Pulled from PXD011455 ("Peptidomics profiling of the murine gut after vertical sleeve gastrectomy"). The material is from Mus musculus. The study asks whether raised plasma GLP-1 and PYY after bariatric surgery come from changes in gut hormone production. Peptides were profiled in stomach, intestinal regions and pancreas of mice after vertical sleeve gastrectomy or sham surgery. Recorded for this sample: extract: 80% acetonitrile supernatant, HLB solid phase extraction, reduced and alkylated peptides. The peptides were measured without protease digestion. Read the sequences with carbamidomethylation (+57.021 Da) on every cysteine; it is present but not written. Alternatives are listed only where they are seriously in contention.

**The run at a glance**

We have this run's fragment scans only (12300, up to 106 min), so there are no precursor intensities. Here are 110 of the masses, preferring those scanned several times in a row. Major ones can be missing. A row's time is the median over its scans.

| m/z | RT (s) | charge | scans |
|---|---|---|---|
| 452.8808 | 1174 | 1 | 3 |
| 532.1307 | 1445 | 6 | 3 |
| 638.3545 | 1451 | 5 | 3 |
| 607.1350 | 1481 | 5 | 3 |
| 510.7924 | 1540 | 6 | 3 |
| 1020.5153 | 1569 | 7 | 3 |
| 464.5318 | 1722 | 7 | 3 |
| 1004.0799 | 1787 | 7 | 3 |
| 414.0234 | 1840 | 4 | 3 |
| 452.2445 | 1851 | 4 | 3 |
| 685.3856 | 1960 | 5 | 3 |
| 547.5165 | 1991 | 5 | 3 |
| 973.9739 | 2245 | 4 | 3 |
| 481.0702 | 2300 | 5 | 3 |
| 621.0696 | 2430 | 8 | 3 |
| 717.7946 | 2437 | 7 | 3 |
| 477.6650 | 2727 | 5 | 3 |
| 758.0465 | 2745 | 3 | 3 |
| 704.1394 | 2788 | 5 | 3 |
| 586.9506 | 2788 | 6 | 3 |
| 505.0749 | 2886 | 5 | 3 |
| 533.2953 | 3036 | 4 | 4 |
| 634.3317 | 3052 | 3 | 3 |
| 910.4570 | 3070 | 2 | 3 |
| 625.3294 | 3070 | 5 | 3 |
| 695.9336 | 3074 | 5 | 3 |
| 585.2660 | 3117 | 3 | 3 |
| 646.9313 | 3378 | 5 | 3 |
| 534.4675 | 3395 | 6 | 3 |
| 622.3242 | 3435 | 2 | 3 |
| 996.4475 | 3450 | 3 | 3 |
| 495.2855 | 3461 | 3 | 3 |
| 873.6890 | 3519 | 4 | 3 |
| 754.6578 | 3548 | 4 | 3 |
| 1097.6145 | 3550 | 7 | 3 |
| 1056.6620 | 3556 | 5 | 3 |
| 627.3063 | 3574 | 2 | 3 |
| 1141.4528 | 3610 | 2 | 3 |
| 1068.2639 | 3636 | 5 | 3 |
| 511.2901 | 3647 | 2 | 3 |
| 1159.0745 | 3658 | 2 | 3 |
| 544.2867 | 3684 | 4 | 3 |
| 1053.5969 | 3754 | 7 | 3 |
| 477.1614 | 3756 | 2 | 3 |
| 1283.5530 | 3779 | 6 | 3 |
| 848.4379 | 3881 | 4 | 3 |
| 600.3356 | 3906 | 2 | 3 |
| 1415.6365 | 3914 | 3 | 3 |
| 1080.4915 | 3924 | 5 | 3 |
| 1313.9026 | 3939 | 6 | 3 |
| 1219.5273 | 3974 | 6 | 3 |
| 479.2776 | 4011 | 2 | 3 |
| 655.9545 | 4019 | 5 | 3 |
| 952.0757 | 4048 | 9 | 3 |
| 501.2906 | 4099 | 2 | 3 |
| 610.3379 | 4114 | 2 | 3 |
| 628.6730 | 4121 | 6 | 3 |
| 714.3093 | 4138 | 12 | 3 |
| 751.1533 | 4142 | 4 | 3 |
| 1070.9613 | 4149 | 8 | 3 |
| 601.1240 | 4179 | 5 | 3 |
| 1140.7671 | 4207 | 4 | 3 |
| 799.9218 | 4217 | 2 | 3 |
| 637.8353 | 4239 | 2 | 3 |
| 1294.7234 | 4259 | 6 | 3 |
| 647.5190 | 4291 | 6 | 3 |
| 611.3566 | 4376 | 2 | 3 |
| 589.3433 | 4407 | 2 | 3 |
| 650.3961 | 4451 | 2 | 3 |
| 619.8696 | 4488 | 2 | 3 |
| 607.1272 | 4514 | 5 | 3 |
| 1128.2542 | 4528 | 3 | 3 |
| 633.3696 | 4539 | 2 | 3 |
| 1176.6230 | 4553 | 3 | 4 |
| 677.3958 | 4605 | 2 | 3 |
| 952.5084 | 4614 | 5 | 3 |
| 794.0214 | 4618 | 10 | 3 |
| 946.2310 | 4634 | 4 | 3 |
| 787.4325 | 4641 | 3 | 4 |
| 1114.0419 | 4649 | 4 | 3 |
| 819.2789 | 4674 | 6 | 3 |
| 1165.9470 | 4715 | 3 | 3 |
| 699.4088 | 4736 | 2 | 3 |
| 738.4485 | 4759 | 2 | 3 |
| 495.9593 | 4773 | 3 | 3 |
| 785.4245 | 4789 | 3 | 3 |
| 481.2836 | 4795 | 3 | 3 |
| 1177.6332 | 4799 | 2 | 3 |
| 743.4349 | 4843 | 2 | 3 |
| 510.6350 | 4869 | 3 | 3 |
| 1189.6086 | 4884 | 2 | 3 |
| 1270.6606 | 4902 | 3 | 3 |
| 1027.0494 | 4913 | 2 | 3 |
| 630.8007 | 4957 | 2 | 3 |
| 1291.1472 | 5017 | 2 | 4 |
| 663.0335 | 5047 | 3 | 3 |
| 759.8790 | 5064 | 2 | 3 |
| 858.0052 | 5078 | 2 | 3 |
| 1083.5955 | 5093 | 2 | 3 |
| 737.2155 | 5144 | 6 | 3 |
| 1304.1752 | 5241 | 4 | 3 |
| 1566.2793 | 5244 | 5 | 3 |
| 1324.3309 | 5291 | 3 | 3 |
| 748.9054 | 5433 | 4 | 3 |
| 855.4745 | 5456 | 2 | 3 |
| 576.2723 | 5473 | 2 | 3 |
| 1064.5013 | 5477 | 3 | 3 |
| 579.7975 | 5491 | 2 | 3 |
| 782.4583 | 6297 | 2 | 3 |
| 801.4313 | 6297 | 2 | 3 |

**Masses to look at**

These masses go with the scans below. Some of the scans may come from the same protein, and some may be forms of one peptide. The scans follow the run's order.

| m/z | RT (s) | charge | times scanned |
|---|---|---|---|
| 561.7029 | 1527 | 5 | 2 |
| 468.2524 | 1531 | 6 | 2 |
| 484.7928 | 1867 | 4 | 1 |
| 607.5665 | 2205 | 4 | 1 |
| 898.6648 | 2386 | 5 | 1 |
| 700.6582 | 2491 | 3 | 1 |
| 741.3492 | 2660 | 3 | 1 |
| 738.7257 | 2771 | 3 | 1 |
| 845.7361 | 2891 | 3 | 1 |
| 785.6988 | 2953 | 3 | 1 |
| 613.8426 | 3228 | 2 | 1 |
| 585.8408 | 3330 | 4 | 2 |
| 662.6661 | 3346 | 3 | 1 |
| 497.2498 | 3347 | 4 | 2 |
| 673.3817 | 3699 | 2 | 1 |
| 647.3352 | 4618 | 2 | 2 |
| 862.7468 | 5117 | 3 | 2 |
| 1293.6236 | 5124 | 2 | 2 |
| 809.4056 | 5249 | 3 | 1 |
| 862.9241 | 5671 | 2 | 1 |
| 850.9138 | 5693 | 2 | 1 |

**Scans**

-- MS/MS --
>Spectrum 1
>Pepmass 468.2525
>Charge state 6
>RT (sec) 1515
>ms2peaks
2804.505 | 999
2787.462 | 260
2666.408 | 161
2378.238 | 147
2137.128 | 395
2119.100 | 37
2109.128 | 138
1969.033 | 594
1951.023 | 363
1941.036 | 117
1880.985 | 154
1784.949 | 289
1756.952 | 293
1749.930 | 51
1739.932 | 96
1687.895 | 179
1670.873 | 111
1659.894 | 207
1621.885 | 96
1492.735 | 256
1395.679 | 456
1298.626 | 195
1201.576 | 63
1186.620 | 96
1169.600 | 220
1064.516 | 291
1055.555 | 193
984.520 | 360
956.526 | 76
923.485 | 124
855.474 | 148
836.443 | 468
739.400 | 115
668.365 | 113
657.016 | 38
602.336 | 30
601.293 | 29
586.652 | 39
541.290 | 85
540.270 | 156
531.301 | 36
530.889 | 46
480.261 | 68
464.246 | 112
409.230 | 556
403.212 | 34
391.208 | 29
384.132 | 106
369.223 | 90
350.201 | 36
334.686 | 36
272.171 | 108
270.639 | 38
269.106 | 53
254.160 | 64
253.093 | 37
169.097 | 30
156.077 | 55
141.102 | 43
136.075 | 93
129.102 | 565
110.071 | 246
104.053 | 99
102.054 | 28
Candidate: VRSLRNEEANKARYPPSPAKMPRH [secure]
From: Aldehyde dehydrogenase, dimeric NADP-preferring (Aldh3a1, P47739)
Annotation: 1969.033 (b17), 409.230 (y3), 2137.128 (b19), 1951.023 (b17-18), 984.520 (b8), 1756.952 (a15), 1784.949 (b15), 110.071 (imm H), 1169.600 (b10), 1659.894 (a14), 1055.555 (b9), 1687.895 (b14), 540.270 (y4), 855.474 (b7), 2378.238 (b21-18), 2109.128 (a19), 923.485 (y8), 1941.036 (a17), 739.400 (y6), 668.365 (y5), 1670.873 (b14-17), 104.053 (imm M), 136.075 (imm Y), 956.526 (a8), 254.160 (internal PR), 156.077 (y1), 1749.930 (y15), 141.102 (internal PA-28), 657.016 (b17^3), 270.639 (y4^2), 2119.100 (b19-18), 334.686 (y5^2), 169.097 (internal PA), 391.208 (internal ARY), 102.054 (imm E)

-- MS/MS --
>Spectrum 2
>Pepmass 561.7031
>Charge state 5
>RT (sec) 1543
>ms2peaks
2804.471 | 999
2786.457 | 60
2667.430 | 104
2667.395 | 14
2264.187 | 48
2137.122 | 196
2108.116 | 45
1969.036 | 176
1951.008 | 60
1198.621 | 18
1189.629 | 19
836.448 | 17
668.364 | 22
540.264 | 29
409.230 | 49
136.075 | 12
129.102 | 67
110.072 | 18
The same neutral mass as scan 1, at another charge and at about the same time. The peaks in common include scan 1's b17, b19, y3, y4 and y5.
Candidate: VRSLRNEEANKARYPPSPAKMPRH [uncertain]
From: Aldehyde dehydrogenase, dimeric NADP-preferring (Aldh3a1, P47739), if the peptide is right
Annotation: 2804.471 (p), 2137.122 (b19), 1969.036 (b17), 1951.008 (b17-18), 409.230 (y3), 540.264 (y4), 668.364 (y5), 1189.629 (b21-18^2), 1198.621 (b21^2), 110.072 (imm H), 836.448 (y7), 136.075 (imm Y)

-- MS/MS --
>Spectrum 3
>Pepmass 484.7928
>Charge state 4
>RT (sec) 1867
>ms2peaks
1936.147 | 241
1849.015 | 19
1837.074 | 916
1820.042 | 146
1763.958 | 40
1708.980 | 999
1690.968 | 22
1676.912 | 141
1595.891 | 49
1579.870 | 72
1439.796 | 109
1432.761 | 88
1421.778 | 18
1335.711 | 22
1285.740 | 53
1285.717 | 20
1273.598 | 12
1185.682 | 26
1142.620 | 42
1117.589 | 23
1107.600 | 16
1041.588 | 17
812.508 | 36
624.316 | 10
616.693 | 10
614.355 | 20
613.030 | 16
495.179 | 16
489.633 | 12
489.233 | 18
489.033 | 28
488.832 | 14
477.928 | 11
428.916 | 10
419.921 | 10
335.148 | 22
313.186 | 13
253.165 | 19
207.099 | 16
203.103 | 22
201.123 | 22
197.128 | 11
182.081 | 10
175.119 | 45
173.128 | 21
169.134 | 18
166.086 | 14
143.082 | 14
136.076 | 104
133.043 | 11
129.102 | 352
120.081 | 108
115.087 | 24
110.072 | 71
Candidate: VKLRQLLRHLRCRST [uncertain] / VKLRPTVTNDRSAPIIR [outside chance] / VKLRPTVTNDRSAPLIR [outside chance]
Annotation for the first candidate: 1708.980 (y13), 1837.074 (y14), 1936.147 (p), 1820.042 (y14-17), 1439.796 (y11), 110.072 (imm H), 1595.891 (y12), 1690.968 (y13-18), 1421.778 (y11-18), 613.030 (y14^3), 207.099 (y2), 133.043 (imm C(cam))

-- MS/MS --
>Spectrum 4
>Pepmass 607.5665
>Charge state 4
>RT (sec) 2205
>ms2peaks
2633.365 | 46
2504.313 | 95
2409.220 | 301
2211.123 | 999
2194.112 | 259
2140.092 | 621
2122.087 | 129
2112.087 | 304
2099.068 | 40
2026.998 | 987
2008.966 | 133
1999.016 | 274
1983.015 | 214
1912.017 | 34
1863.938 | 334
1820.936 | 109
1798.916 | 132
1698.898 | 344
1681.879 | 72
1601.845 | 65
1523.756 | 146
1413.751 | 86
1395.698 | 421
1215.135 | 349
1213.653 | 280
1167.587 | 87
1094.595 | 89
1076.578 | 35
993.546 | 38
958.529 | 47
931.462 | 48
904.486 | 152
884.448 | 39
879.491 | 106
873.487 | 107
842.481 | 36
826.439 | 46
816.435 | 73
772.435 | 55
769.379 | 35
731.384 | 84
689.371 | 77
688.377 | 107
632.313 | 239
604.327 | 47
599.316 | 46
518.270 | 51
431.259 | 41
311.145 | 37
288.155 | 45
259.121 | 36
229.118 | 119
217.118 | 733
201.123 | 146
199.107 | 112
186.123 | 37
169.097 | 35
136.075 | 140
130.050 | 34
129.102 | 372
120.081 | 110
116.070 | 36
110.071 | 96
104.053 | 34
Candidate: IDSKKVAHGGTWDQPSRYIAPT [secure]
From: Aldehyde dehydrogenase, dimeric NADP-preferring (Aldh3a1, P47739)
Annotation: 2211.123 (b20), 2026.998 (b18), 217.118 (y2), 2140.092 (b19), 1395.698 (b13), 1863.938 (b17), 2112.087 (y19), 1999.016 (a18), 2194.112 (b20-17), 904.486 (y8), 201.123 (a2), 1523.756 (b14), 136.075 (imm Y), 2122.087 (b19-18), 229.118 (b2), 199.107 (y2-18), 688.377 (internal PSRYIA), 110.071 (imm H), 1094.595 (b11), 288.155 (y3), 993.546 (b10), 1076.578 (b11-18), 169.097 (internal AP)

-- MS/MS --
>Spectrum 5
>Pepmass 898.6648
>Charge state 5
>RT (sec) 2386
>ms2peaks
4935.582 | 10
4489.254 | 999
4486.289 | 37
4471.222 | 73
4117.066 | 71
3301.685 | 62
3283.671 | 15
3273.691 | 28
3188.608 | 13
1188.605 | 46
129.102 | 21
Candidate: not identified

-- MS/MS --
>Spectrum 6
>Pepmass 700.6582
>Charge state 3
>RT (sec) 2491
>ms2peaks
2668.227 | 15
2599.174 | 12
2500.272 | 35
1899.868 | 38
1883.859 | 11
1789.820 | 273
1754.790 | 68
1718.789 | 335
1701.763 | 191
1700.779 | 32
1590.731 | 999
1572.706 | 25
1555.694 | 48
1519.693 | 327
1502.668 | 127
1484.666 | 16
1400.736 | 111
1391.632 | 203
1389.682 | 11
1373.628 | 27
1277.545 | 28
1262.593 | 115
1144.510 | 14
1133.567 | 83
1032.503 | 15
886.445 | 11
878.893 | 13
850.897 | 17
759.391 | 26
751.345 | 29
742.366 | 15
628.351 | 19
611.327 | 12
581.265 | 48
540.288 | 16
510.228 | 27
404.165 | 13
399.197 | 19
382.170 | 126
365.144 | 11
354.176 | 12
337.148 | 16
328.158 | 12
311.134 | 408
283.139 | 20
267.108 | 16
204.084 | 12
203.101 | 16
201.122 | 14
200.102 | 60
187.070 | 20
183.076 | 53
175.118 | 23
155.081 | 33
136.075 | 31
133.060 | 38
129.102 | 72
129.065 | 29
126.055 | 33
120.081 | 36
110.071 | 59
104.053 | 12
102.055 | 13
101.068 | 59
Candidate: [Gln->pyro-Glu]-QAQAQAQEETCIMAPRER [secure]
From: Trefoil factor 1 (Tff1, Q08423)
Annotation: 1590.731 (y13), 311.134 (b3), 1718.789 (y14), 1519.693 (y12), 1789.820 (y15), 1391.632 (y11), 1701.763 (y14-17), 1502.668 (y12-17), 382.170 (b4), 1262.593 (y10), 200.102 (internal AQ), 183.076 (b2), 581.265 (b6), 1899.868 (y16-18), 155.081 (a2), 1700.779 (y14-18), 751.345 (y12-18^2), 1373.628 (y11-18), 510.228 (b5), 759.391 (y6), 1572.706 (y13-18), 175.118 (y1), 283.139 (a3), 399.197 (internal AQAQ), 628.351 (y5), 850.897 (y14-18^2), 540.288 (y4-17), 742.366 (y6-17), 1032.503 (y8), 102.055 (imm E), 611.327 (y5-17), 354.176 (a4), 328.158 (internal QAQ), 104.053 (imm M), 365.144 (b4-17)

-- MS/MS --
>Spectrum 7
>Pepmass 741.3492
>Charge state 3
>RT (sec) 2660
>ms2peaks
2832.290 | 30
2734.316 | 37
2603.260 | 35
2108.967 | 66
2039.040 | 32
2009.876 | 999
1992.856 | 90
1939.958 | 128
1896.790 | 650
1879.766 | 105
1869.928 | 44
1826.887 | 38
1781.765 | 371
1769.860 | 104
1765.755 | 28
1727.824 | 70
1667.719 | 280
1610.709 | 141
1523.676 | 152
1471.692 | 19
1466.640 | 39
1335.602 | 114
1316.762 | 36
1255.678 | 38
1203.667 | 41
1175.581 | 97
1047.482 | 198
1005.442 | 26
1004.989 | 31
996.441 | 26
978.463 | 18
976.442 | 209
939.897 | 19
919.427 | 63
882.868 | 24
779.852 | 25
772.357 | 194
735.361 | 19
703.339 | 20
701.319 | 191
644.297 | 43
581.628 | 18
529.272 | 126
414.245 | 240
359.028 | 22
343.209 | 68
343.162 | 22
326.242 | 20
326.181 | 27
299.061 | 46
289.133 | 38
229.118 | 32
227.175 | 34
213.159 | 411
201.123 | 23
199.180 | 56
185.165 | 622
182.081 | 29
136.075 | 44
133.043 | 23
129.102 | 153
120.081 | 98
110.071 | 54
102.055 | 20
Candidate: LVIDNGSGMCKAGFAGDDAPRA [secure]
From: Actin, cytoplasmic 2 (Actg1, P63260)
Annotation: 2009.876 (y20), 1896.790 (y19), 185.165 (a2), 213.159 (b2), 1781.765 (y18), 1667.719 (y17), 414.245 (y4), 976.442 (y10), 1047.482 (y11), 772.357 (y8), 701.319 (y7), 1523.676 (y15), 1610.709 (y16), 529.272 (y5), 1335.602 (y13), 1879.766 (y19-17), 120.081 (imm F), 1175.581 (y12), 1992.856 (y20-17), 343.209 (y3), 2108.967 (y21), 919.427 (y9), 644.297 (y6), 1466.640 (y14), 289.133 (internal CK), 229.118 (internal ID), 326.181 (y3-17), 1005.442 (y20^2), 996.441 (y20-18^2), 882.868 (y18-17^2), 201.123 (internal ID-28), 133.043 (imm C(cam)), 343.162 (internal IDN), 326.242 (b3), 939.897 (y19-18^2)

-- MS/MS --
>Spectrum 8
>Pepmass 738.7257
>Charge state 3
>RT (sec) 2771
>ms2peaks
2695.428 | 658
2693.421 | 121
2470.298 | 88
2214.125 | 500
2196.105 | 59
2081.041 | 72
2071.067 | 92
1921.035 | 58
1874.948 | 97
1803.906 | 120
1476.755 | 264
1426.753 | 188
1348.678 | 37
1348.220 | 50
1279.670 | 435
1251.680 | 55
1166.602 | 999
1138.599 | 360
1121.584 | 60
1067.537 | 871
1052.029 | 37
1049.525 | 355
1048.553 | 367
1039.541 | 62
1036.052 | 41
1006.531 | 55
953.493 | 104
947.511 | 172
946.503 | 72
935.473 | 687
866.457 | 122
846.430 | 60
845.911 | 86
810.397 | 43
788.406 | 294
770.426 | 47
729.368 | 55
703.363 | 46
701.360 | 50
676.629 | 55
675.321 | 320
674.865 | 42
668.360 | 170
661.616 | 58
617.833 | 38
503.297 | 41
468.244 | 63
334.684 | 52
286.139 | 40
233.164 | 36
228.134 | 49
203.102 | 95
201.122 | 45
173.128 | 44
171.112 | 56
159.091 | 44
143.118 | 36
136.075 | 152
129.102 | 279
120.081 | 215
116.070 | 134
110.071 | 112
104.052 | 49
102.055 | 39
Candidate: FIRHNPTSNVLFLGRVCSP [secure]
From: Leukocyte elastase inhibitor A (Serpinb1a, Q9D154)
Annotation: 1166.602 (b10), 1067.537 (b9), 935.473 (y8), 1048.553 (y9), 1049.525 (b9-18), 675.321 (y6), 788.406 (y7), 120.081 (imm F), 1426.753 (b12), 668.360 (b5), 116.070 (y1), 866.457 (b7), 110.071 (imm H), 953.493 (b8), 203.102 (y2), 468.244 (y8^2), 1039.541 (a9), 171.112 (internal LG), 1006.531 (b17^2), 334.684 (b5^2), 770.426 (b13^2), 286.139 (internal PTS), 143.118 (internal LG-28), 233.164 (a2)

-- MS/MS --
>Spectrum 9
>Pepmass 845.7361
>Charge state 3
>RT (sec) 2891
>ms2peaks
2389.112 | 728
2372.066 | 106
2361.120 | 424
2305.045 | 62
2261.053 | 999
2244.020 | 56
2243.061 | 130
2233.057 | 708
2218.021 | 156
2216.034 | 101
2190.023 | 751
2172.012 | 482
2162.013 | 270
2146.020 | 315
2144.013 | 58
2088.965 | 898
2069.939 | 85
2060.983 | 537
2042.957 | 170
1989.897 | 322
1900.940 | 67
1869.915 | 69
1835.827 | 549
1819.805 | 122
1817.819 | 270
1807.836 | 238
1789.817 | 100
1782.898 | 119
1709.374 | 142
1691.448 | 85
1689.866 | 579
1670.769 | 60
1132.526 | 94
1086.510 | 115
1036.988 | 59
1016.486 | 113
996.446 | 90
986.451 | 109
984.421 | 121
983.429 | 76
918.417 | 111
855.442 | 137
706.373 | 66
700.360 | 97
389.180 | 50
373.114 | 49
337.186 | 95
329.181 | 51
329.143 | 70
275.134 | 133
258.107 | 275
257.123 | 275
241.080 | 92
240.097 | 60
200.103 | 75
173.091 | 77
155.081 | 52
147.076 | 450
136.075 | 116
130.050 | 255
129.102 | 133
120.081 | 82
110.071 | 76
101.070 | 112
Candidate: ETCIMAPRERINCGFPGVTAQQ [probable]
From: Trefoil factor 1 (Tff1, Q08423)
Annotation: 2261.053 (b20), 2088.965 (b18), 2190.023 (b19), 2389.112 (b21), 2233.057 (a20), 1835.827 (b15), 2060.983 (a18), 2172.012 (b19-18), 147.076 (y1), 2361.120 (a21), 1989.897 (b17), 257.123 (y2-18), 258.107 (y2-17), 1817.819 (b15-18), 2162.013 (a19), 130.050 (y1-17), 1807.836 (a15), 275.134 (y2), 2243.061 (b20-18), 1086.510 (b19-18^2), 1016.486 (y18^2), 101.070 (imm Q), 918.417 (b15^2), 986.451 (b17-18^2), 2372.066 (b21-17), 700.360 (y7), 120.081 (imm F), 173.091 (internal TA), 200.103 (internal AQ), 329.143 (y3-17), 1900.940 (y17), 2244.020 (b20-17), 155.081 (internal PG), 329.181 (internal GVTA), 373.114 (b3-18)

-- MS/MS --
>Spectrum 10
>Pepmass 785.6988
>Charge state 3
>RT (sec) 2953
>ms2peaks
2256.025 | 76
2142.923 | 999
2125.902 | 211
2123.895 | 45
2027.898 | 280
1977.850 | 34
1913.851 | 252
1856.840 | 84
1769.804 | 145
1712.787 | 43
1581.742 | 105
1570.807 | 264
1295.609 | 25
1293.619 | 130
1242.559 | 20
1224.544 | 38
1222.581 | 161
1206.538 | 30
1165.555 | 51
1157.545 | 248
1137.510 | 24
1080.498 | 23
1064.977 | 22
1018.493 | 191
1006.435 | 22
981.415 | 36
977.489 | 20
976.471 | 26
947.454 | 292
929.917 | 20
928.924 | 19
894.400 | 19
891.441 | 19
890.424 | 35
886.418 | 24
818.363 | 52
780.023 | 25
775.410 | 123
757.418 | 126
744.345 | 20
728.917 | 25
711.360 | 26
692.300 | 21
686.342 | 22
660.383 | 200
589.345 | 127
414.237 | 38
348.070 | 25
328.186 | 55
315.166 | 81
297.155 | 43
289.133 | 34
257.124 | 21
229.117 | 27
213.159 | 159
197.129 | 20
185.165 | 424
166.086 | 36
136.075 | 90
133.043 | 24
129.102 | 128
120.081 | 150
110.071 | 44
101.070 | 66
Candidate: VIDNGSGMCKAGFAGDDAPRAVF [secure]
From: Actin, cytoplasmic 2 (Actg1, P63260)
Annotation: 2142.923 (y21), 185.165 (a2), 947.454 (y9), 2027.898 (y20), 1913.851 (y19), 2125.902 (y21-17), 660.383 (y6), 1018.493 (y10), 1222.581 (y12), 213.159 (b2), 120.081 (imm F), 1769.804 (y17), 1293.619 (y13), 589.345 (y5), 775.410 (y7), 1581.742 (y15), 1856.840 (y18), 2256.025 (y22), 328.186 (b3), 1165.555 (y11), 1712.787 (y16), 166.086 (y1), 890.424 (y8), 289.133 (internal CK), 229.117 (internal ID), 711.360 (y14^2), 780.023 (p-17^3), 133.043 (imm C(cam)), 928.924 (y18^2)

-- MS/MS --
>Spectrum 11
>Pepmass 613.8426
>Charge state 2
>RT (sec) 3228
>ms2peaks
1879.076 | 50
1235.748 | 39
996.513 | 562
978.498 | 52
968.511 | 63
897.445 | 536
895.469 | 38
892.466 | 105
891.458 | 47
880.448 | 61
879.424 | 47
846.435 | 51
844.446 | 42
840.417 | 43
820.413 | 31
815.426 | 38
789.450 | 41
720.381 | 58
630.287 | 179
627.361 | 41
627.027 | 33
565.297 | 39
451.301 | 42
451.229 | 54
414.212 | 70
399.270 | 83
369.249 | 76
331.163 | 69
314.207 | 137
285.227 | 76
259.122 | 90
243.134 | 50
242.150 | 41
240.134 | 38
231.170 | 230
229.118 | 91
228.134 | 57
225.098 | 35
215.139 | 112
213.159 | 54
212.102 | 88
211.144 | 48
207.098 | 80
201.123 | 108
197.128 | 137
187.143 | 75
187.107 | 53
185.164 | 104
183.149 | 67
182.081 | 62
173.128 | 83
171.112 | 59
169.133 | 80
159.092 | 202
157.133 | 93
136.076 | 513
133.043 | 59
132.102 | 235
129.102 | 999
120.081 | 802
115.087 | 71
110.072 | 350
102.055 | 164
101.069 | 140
Candidate: YIHSEPLGVVL [secure]
From: Aldehyde dehydrogenase, dimeric NADP-preferring (Aldh3a1, P47739)
Annotation: 996.513 (b9), 897.445 (b8), 136.076 (imm Y), 110.072 (imm H), 132.102 (y1), 231.170 (y2), 630.287 (b5), 102.055 (imm E), 369.249 (y4-18), 414.212 (b3), 213.159 (y2-18), 978.498 (b9-18), 840.417 (b7)

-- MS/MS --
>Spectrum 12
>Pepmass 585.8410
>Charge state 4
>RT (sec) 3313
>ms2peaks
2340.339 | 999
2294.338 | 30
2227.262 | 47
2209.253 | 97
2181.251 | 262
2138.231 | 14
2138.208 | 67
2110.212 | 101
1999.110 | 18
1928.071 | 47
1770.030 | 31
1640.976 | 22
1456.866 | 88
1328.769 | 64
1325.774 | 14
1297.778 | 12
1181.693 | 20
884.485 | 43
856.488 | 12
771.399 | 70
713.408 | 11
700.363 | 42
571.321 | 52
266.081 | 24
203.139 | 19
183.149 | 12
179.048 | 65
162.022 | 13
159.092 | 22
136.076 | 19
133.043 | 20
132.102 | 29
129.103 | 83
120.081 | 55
Candidate: VRSLDEAIKFINQREKPLAL [probable]
From: Aldehyde dehydrogenase, dimeric NADP-preferring (Aldh3a1, P47739)
Annotation: 2340.339 (p), 2181.251 (a19), 2110.212 (a18), 2209.253 (b19), 1456.866 (y12), 771.399 (b7), 2138.208 (b18), 1328.769 (y11), 120.081 (b2-17^2), 571.321 (b5), 1928.071 (b16), 884.485 (b8), 700.363 (b6), 1770.030 (y15), 132.102 (y1), 1640.976 (y14), 1181.693 (y10), 203.139 (y2), 856.488 (a8), 713.408 (b18^3)

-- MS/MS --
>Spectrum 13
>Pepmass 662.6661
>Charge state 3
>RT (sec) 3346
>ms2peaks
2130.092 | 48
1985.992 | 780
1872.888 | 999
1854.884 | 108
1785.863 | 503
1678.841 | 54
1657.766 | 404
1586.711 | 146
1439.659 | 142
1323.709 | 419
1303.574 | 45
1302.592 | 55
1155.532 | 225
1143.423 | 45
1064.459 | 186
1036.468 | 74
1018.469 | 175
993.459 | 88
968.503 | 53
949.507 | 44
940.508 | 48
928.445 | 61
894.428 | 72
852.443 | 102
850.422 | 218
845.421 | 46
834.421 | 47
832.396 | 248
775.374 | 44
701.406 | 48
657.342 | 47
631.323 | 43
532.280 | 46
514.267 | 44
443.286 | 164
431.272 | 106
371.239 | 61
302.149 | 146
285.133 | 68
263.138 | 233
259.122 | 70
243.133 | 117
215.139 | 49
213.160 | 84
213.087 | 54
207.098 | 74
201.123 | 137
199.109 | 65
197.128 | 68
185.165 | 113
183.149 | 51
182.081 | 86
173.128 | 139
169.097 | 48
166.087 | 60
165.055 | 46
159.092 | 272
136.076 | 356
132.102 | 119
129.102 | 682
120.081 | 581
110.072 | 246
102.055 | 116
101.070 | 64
Candidate: ISKAFHFHWGGRDWEL [secure]
From: Carbonic anhydrase 6 (Ca6, P18761)
Annotation: 1872.888 (y15), 120.081 (imm F), 1785.863 (y14), 1657.766 (y13), 159.092 (imm W), 832.396 (y7), 110.072 (imm H), 1155.532 (y9), 1018.469 (y8), 1586.711 (y12), 1439.659 (y11), 173.128 (a2), 201.123 (b2), 132.102 (y1), 243.133 (y2-18), 102.055 (imm E), 1854.884 (b15), 285.133 (internal FH), 928.445 (y15-17^2), 1302.592 (y10), 968.503 (b8), 940.508 (a8), 775.374 (y6)

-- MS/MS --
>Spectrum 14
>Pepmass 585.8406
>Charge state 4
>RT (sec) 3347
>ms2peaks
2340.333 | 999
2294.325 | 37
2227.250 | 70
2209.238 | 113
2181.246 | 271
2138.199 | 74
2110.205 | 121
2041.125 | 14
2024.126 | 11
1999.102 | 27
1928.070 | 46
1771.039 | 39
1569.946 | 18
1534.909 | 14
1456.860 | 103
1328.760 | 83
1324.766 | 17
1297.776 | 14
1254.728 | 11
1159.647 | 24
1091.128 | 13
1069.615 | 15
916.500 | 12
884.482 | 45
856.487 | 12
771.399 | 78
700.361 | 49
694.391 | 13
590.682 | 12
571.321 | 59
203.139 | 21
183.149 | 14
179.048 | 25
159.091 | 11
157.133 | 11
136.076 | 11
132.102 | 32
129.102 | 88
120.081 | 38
Same precursor as scan 12. The peaks in common include that scan's b8, b16, b18, b19, y1, y2, y11 and y12.
Candidate: VRSLDEAIKFINQREKPLAL [probable]
From: Aldehyde dehydrogenase, dimeric NADP-preferring (Aldh3a1, P47739)
Annotation: 2340.333 (p), 2181.246 (a19), 2110.205 (a18), 2209.238 (b19), 1456.860 (y12), 1328.760 (y11), 771.399 (b7), 2138.199 (b18), 571.321 (b5), 700.361 (b6), 1928.070 (b16), 884.482 (b8), 120.081 (b2-17^2), 132.102 (y1), 1159.647 (b10), 203.139 (y2), 1569.946 (y13), 1069.615 (b18^2), 856.487 (a8), 590.682 (y15^3), 1254.728 (b11-18)

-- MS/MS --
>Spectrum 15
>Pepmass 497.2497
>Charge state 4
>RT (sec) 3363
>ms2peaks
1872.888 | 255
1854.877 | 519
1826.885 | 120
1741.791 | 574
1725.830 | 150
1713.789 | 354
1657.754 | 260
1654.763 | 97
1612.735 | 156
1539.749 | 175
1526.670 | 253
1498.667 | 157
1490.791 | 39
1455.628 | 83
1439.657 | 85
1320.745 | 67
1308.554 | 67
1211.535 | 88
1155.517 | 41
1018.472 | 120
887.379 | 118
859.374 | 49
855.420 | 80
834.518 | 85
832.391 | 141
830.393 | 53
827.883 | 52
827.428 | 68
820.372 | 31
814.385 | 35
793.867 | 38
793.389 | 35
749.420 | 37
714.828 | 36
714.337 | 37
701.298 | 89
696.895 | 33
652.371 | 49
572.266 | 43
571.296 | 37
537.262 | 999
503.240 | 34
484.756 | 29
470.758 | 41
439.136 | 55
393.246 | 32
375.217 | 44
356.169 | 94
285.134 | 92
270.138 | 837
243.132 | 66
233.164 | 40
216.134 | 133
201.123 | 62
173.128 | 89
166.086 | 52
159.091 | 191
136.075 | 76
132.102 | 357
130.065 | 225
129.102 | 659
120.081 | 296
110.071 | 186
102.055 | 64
The same neutral mass as scan 13, in a different charge state and at about the same time. The peaks in common include scan 13's b15, y1, y7, y8, y9, y11, y13 and y15.
Candidate: ISKAFHFHWGGRDWEL [secure]
From: Carbonic anhydrase 6 (Ca6, P18761)
Annotation: 1854.877 (b15), 132.102 (y1), 120.081 (imm F), 1657.754 (y13), 1872.888 (y15), 159.091 (imm W), 110.071 (imm H), 1539.749 (b13), 1725.830 (b14), 832.391 (y7), 1826.885 (a15), 1018.472 (y8), 356.169 (internal AFH), 173.128 (a2), 1439.657 (y11), 243.132 (y2-18), 102.055 (imm E), 201.123 (b2), 1155.517 (y9), 793.867 (y12^2), 814.385 (y7-18), 503.240 (internal AFHF), 820.372 (y13-18^2), 484.756 (b8^2)

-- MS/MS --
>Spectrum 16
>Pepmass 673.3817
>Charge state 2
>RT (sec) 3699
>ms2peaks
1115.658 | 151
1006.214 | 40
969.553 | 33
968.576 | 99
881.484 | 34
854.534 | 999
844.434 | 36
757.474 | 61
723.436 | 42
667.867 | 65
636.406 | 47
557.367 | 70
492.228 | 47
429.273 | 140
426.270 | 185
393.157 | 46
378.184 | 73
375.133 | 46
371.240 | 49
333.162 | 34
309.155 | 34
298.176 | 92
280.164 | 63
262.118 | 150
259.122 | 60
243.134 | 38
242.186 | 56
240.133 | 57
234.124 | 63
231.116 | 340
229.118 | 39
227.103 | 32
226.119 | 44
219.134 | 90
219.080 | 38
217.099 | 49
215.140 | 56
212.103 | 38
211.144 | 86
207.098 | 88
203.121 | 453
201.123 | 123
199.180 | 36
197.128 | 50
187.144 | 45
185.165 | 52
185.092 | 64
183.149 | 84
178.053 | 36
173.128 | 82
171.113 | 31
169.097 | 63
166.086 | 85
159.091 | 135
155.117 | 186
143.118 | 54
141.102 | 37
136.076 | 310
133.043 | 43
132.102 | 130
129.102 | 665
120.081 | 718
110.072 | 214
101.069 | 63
Candidate: VMFNPSLKPLSL [secure]
From: Carbonic anhydrase 6 (Ca6, P18761)
Annotation: 854.534 (y8), 120.081 (imm F), 203.121 (a2), 231.116 (b2), 426.270 (internal PSLK), 262.118 (internal FN), 429.273 (y4), 132.102 (y1), 201.123 (y2-18), 968.576 (y9), 298.176 (internal PSL), 219.134 (y2), 211.144 (internal PL), 183.149 (internal PL-28), 378.184 (b3), 557.367 (y5), 185.092 (internal PS), 280.164 (internal PSL-18), 234.124 (internal FN-28), 757.474 (y7), 242.186 (internal LK), 492.228 (b4), 636.406 (internal PSLKPL), 393.157 (internal MFN), 212.103 (internal NP)

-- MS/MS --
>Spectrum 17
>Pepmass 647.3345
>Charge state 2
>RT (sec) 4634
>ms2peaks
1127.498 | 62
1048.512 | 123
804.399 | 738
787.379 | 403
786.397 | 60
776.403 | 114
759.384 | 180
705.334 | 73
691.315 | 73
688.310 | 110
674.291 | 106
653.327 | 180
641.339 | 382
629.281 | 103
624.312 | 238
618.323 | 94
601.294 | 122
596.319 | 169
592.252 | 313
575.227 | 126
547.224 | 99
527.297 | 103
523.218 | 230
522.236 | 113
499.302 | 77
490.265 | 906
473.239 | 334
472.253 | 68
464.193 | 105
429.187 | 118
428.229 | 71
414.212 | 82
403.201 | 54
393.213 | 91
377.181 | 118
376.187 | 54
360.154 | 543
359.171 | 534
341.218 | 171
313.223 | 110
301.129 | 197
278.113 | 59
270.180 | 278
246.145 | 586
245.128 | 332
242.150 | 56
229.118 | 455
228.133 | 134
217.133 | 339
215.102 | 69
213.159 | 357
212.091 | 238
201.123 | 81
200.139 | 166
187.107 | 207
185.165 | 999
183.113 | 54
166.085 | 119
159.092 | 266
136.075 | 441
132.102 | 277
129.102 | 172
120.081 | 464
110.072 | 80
Candidate: VIGAWNYPFNL [secure]
From: Aldehyde dehydrogenase, dimeric NADP-preferring (Aldh3a1, P47739)
Annotation: 185.165 (a2), 490.265 (y4), 804.399 (b7), 246.145 (y2), 359.171 (internal PFN), 120.081 (imm F), 229.118 (y2-17), 136.075 (imm Y), 787.379 (b7-17), 641.339 (b6), 213.159 (b2), 217.133 (internal PF-28), 473.239 (y4-17), 245.128 (internal PF), 270.180 (b3), 132.102 (y1), 159.092 (imm W), 624.312 (b6-17), 301.129 (internal WN), 653.327 (y5), 341.218 (b4), 228.133 (y2-18), 429.187 (internal GAWN), 776.403 (a7), 522.236 (internal NYPF), 313.223 (a4), 464.193 (internal WNY), 527.297 (b5), 393.213 (y3), 499.302 (a5), 428.229 (internal IGAW), 472.253 (y4-18), 786.397 (b7-18), 278.113 (internal NY), 242.150 (internal IGA), 376.187 (y3-17)

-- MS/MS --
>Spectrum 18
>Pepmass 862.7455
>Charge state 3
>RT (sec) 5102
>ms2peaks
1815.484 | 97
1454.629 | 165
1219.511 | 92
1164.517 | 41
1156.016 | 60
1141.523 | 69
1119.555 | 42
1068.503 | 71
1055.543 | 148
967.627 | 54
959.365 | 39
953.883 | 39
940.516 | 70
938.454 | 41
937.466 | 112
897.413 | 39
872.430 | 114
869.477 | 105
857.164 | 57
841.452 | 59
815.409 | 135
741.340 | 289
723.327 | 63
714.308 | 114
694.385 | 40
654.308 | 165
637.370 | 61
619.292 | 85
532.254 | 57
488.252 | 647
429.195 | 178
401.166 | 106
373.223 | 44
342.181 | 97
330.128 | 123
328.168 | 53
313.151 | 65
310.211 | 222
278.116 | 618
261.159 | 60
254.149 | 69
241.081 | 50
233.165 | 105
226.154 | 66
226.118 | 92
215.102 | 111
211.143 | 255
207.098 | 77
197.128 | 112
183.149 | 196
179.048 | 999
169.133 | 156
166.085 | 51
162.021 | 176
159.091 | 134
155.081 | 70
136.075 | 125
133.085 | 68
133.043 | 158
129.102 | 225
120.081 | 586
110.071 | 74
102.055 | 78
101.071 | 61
Candidate: VDVDPQSPVMQEEIFGPVMPIVC [secure]
From: Aldehyde dehydrogenase, dimeric NADP-preferring (Aldh3a1, P47739)
Annotation: 179.048 (y1), 488.252 (y4), 278.116 (y2), 120.081 (imm F), 741.340 (b7), 211.143 (internal PI), 310.211 (internal PIV), 183.149 (internal PI-28), 429.195 (b4), 654.308 (b6), 1454.629 (b13), 133.043 (imm C(cam)), 169.133 (internal PV-28), 815.409 (y7), 330.128 (internal DVD), 872.430 (y8), 714.308 (internal PVMQEE), 937.466 (b9), 197.128 (internal PV), 215.102 (b2), 233.165 (internal IF-28), 342.181 (internal MPI), 226.118 (internal PQ), 619.292 (y5), 102.055 (imm E), 1068.503 (b10), 155.081 (internal GP), 254.149 (internal GPV), 313.151 (internal PQS), 723.327 (b7-18), 101.071 (imm Q), 637.370 (internal PVMPIV), 261.159 (internal IF), 328.168 (internal PVM)

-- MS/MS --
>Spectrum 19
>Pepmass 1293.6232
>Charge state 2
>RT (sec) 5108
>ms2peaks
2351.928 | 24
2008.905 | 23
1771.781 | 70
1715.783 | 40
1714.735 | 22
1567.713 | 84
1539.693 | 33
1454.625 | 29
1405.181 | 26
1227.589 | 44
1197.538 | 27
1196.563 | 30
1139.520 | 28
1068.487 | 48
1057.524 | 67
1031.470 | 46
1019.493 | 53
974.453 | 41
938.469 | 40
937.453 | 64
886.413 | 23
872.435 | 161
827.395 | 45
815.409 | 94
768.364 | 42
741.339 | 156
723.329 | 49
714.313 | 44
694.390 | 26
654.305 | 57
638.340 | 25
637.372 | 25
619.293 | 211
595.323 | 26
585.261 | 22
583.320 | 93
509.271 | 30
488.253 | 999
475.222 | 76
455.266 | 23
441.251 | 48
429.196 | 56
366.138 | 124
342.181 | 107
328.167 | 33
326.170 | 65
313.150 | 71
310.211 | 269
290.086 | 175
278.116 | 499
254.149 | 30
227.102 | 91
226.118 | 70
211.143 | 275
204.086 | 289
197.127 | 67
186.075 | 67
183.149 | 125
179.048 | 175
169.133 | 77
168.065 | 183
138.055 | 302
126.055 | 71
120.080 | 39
The same neutral mass as scan 18, in a different charge state and at about the same time. The peaks in common include that scan's b10, b13, y1, y2, y4, y5, y7 and y8.
Candidate: VDVDPQSPVMQEEIFGPVMPIVC [secure]
From: Aldehyde dehydrogenase, dimeric NADP-preferring (Aldh3a1, P47739)
Annotation: 488.253 (y4), 278.116 (y2), 211.143 (internal PI), 310.211 (internal PIV), 619.293 (y5), 179.048 (y1), 872.435 (y8), 741.339 (b7), 183.149 (internal PI-28), 342.181 (internal MPI), 815.409 (y7), 1567.713 (b14), 169.133 (internal PV-28), 313.150 (internal PQS), 226.118 (internal PQ), 1771.781 (b16), 197.127 (internal PV), 937.453 (b9), 654.305 (b6), 429.196 (b4), 1019.493 (y9), 723.329 (b7-18), 441.251 (internal VMPI), 1068.487 (b10), 714.313 (internal PVMQEE), 120.080 (imm F), 328.167 (internal PVM), 509.271 (internal PQSPV), 1196.563 (b11), 254.149 (internal GPV), 1454.625 (b13), 637.372 (internal PVMPIV)

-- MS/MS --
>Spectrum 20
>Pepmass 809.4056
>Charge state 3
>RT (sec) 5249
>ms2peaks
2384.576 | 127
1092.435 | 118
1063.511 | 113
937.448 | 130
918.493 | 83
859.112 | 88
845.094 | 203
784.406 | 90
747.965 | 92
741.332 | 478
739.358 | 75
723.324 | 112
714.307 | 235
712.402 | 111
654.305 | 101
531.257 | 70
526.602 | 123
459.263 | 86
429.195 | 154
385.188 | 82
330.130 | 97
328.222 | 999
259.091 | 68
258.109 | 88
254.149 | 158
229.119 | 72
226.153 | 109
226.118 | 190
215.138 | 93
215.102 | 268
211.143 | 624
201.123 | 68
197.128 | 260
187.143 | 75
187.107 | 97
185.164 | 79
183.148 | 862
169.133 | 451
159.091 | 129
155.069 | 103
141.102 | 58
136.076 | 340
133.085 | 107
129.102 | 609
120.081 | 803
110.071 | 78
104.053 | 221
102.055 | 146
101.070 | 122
Against scan 18, the neutral mass is about 160.02 Da lighter. Recurring here: that scan's b2, b4, b6, b7 and b9. Shifted by that mass: scan 18's y5 to 459.263 (y4 here), y8 to 712.402 (y7 here).
Candidate: VDVDPQSPVMQEEIFGPVMPIV [probable]
From: Aldehyde dehydrogenase, dimeric NADP-preferring (Aldh3a1, P47739)
Annotation: 328.222 (y3), 120.081 (imm F), 741.332 (b7), 215.102 (b2), 714.307 (internal PVMQEE), 104.053 (imm M), 254.149 (internal GPV), 429.195 (b4), 102.055 (imm E), 937.448 (b9), 101.070 (imm Q), 723.324 (b7-18), 712.402 (y7), 654.305 (b6), 187.107 (a2), 330.130 (internal DVD), 459.263 (y4), 385.188 (internal GPVM)

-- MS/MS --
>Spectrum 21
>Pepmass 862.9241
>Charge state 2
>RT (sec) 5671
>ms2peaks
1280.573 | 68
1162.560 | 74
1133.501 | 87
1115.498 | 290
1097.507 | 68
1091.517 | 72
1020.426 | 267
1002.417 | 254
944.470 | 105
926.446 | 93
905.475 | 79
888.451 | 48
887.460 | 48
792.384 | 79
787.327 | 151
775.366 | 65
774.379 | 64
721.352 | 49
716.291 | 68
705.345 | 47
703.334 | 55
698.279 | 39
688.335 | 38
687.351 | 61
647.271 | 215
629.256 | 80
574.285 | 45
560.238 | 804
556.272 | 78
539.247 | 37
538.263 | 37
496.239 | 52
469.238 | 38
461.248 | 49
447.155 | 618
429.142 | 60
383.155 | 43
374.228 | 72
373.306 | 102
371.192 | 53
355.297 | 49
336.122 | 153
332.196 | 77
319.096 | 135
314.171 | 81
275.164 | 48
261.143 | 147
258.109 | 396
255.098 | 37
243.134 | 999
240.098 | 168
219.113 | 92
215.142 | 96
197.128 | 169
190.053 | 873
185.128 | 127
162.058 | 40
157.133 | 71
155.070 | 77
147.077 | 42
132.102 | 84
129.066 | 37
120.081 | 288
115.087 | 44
Candidate: [Acetyl]-M[Oxidation]EQLSSANTLFALEL [secure]
From: Leukocyte elastase inhibitor A (Serpinb1a, Q9D154)
Annotation: 243.134 (y2-18), 190.053 (b1), 560.238 (b4), 447.155 (b3), 258.109 (internal EQ), 1115.498 (b10-18), 120.081 (imm F), 1020.426 (b9), 1002.417 (b9-18), 647.271 (b5), 240.098 (internal EQ-18), 787.327 (b7-18), 261.143 (y2), 319.096 (b2), 185.128 (internal AL), 219.113 (internal FA), 132.102 (y1), 314.171 (internal ALE), 629.256 (b5-18), 332.196 (internal LFA), 374.228 (y3), 157.133 (internal AL-28), 716.291 (b6-18), 1280.573 (b11), 429.142 (b3-18), 371.192 (internal EQL), 496.239 (b4-64), 383.155 (b3-64), 162.058 (a1), 255.098 (b2-64)

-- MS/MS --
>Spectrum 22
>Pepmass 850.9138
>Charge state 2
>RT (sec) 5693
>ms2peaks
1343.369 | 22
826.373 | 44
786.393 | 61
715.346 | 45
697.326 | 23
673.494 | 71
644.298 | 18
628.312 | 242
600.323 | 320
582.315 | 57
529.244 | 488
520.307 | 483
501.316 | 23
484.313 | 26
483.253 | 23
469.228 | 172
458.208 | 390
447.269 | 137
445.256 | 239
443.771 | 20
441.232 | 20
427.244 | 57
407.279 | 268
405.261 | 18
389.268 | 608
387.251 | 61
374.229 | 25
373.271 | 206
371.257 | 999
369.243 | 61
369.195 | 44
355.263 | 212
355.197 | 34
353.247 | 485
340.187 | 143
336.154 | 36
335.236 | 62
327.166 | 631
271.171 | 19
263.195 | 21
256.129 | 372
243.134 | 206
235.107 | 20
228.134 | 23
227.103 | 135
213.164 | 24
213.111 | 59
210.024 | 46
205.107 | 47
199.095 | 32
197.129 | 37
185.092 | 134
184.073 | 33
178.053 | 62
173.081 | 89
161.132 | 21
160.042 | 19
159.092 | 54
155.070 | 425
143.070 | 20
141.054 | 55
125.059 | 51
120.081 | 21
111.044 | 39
Candidate: [Acetyl]-AAAAMAVSEAWPELEL [secure]
From: Leucine-rich repeat-containing protein 47 (Lrrc47, Q505F5)
Annotation: 327.166 (b4), 529.244 (b6), 458.208 (b5), 256.129 (b3), 600.323 (y5), 628.312 (b7), 243.134 (y2-18), 469.228 (internal PELE), 340.187 (internal PEL), 185.092 (b2), 786.393 (y6), 582.315 (y5-18), 159.092 (imm W), 715.346 (b8), 826.373 (b9-18), 374.229 (y3), 228.134 (a3), 697.326 (b8-18)

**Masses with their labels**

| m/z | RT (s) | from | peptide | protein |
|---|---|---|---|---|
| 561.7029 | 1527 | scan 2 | VRSLRNEEANKARYPPSPAKMPRH (uncertain) | Aldh3a1, if the peptide is right |
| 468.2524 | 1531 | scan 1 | VRSLRNEEANKARYPPSPAKMPRH | Aldh3a1 |
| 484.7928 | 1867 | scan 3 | VKLRQLLRHLRCRST (uncertain) | - |
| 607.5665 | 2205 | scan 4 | IDSKKVAHGGTWDQPSRYIAPT | Aldh3a1 |
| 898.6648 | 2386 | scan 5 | unknown | - |
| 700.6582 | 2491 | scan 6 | [Gln->pyro-Glu]-QAQAQAQEETCIMAPRER | Tff1 |
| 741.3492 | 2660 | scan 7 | LVIDNGSGMCKAGFAGDDAPRA | Actg1 |
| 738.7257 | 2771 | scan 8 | FIRHNPTSNVLFLGRVCSP | Serpinb1a |
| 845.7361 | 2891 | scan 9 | ETCIMAPRERINCGFPGVTAQQ | Tff1 |
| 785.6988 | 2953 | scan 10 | VIDNGSGMCKAGFAGDDAPRAVF | Actg1 |
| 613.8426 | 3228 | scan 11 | YIHSEPLGVVL | Aldh3a1 |
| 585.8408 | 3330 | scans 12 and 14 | VRSLDEAIKFINQREKPLAL | Aldh3a1 |
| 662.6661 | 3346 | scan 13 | ISKAFHFHWGGRDWEL | Ca6 |
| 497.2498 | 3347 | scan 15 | ISKAFHFHWGGRDWEL | Ca6 |
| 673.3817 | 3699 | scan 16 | VMFNPSLKPLSL | Ca6 |
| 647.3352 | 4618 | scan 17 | VIGAWNYPFNL | Aldh3a1 |
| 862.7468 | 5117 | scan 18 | VDVDPQSPVMQEEIFGPVMPIVC | Aldh3a1 |
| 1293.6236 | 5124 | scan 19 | VDVDPQSPVMQEEIFGPVMPIVC | Aldh3a1 |
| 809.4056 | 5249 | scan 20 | VDVDPQSPVMQEEIFGPVMPIV | Aldh3a1 |
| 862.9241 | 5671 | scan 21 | [Acetyl]-M[Oxidation]EQLSSANTLFALEL | Serpinb1a |
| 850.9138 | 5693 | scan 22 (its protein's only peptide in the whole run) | [Acetyl]-AAAAMAVSEAWPELEL | Lrrc47 (rests on one peptide) |

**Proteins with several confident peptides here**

- Scans 1, 4, 11, 12, 14, 17, 18, 19 and 20: 7 peptides of Aldehyde dehydrogenase, dimeric NADP-preferring (Aldh3a1, P47739). These scans cover residues 99-120, 298-319, 322-364 and 430-453 of its 453 residues. Scan 2 may belong here too.
- Scans 6 and 9: 2 peptides of Trefoil factor 1 (Tff1, Q08423). These scans cover residues 24-53 of its 87 residues.
- Scans 7 and 10: 2 peptides of Actin, cytoplasmic 2 (Actg1, P63260). These scans cover residues 8-31 of its 375 residues.
- Scans 8 and 21: 2 peptides of Leukocyte elastase inhibitor A (Serpinb1a, Q9D154). These scans cover residues 1-15 and 361-379 of its 379 residues.
- Scans 13, 15 and 16: 2 peptides of Carbonic anhydrase 6 (Ca6, P18761). These scans cover residues 56-67 and 105-120 of its 317 residues.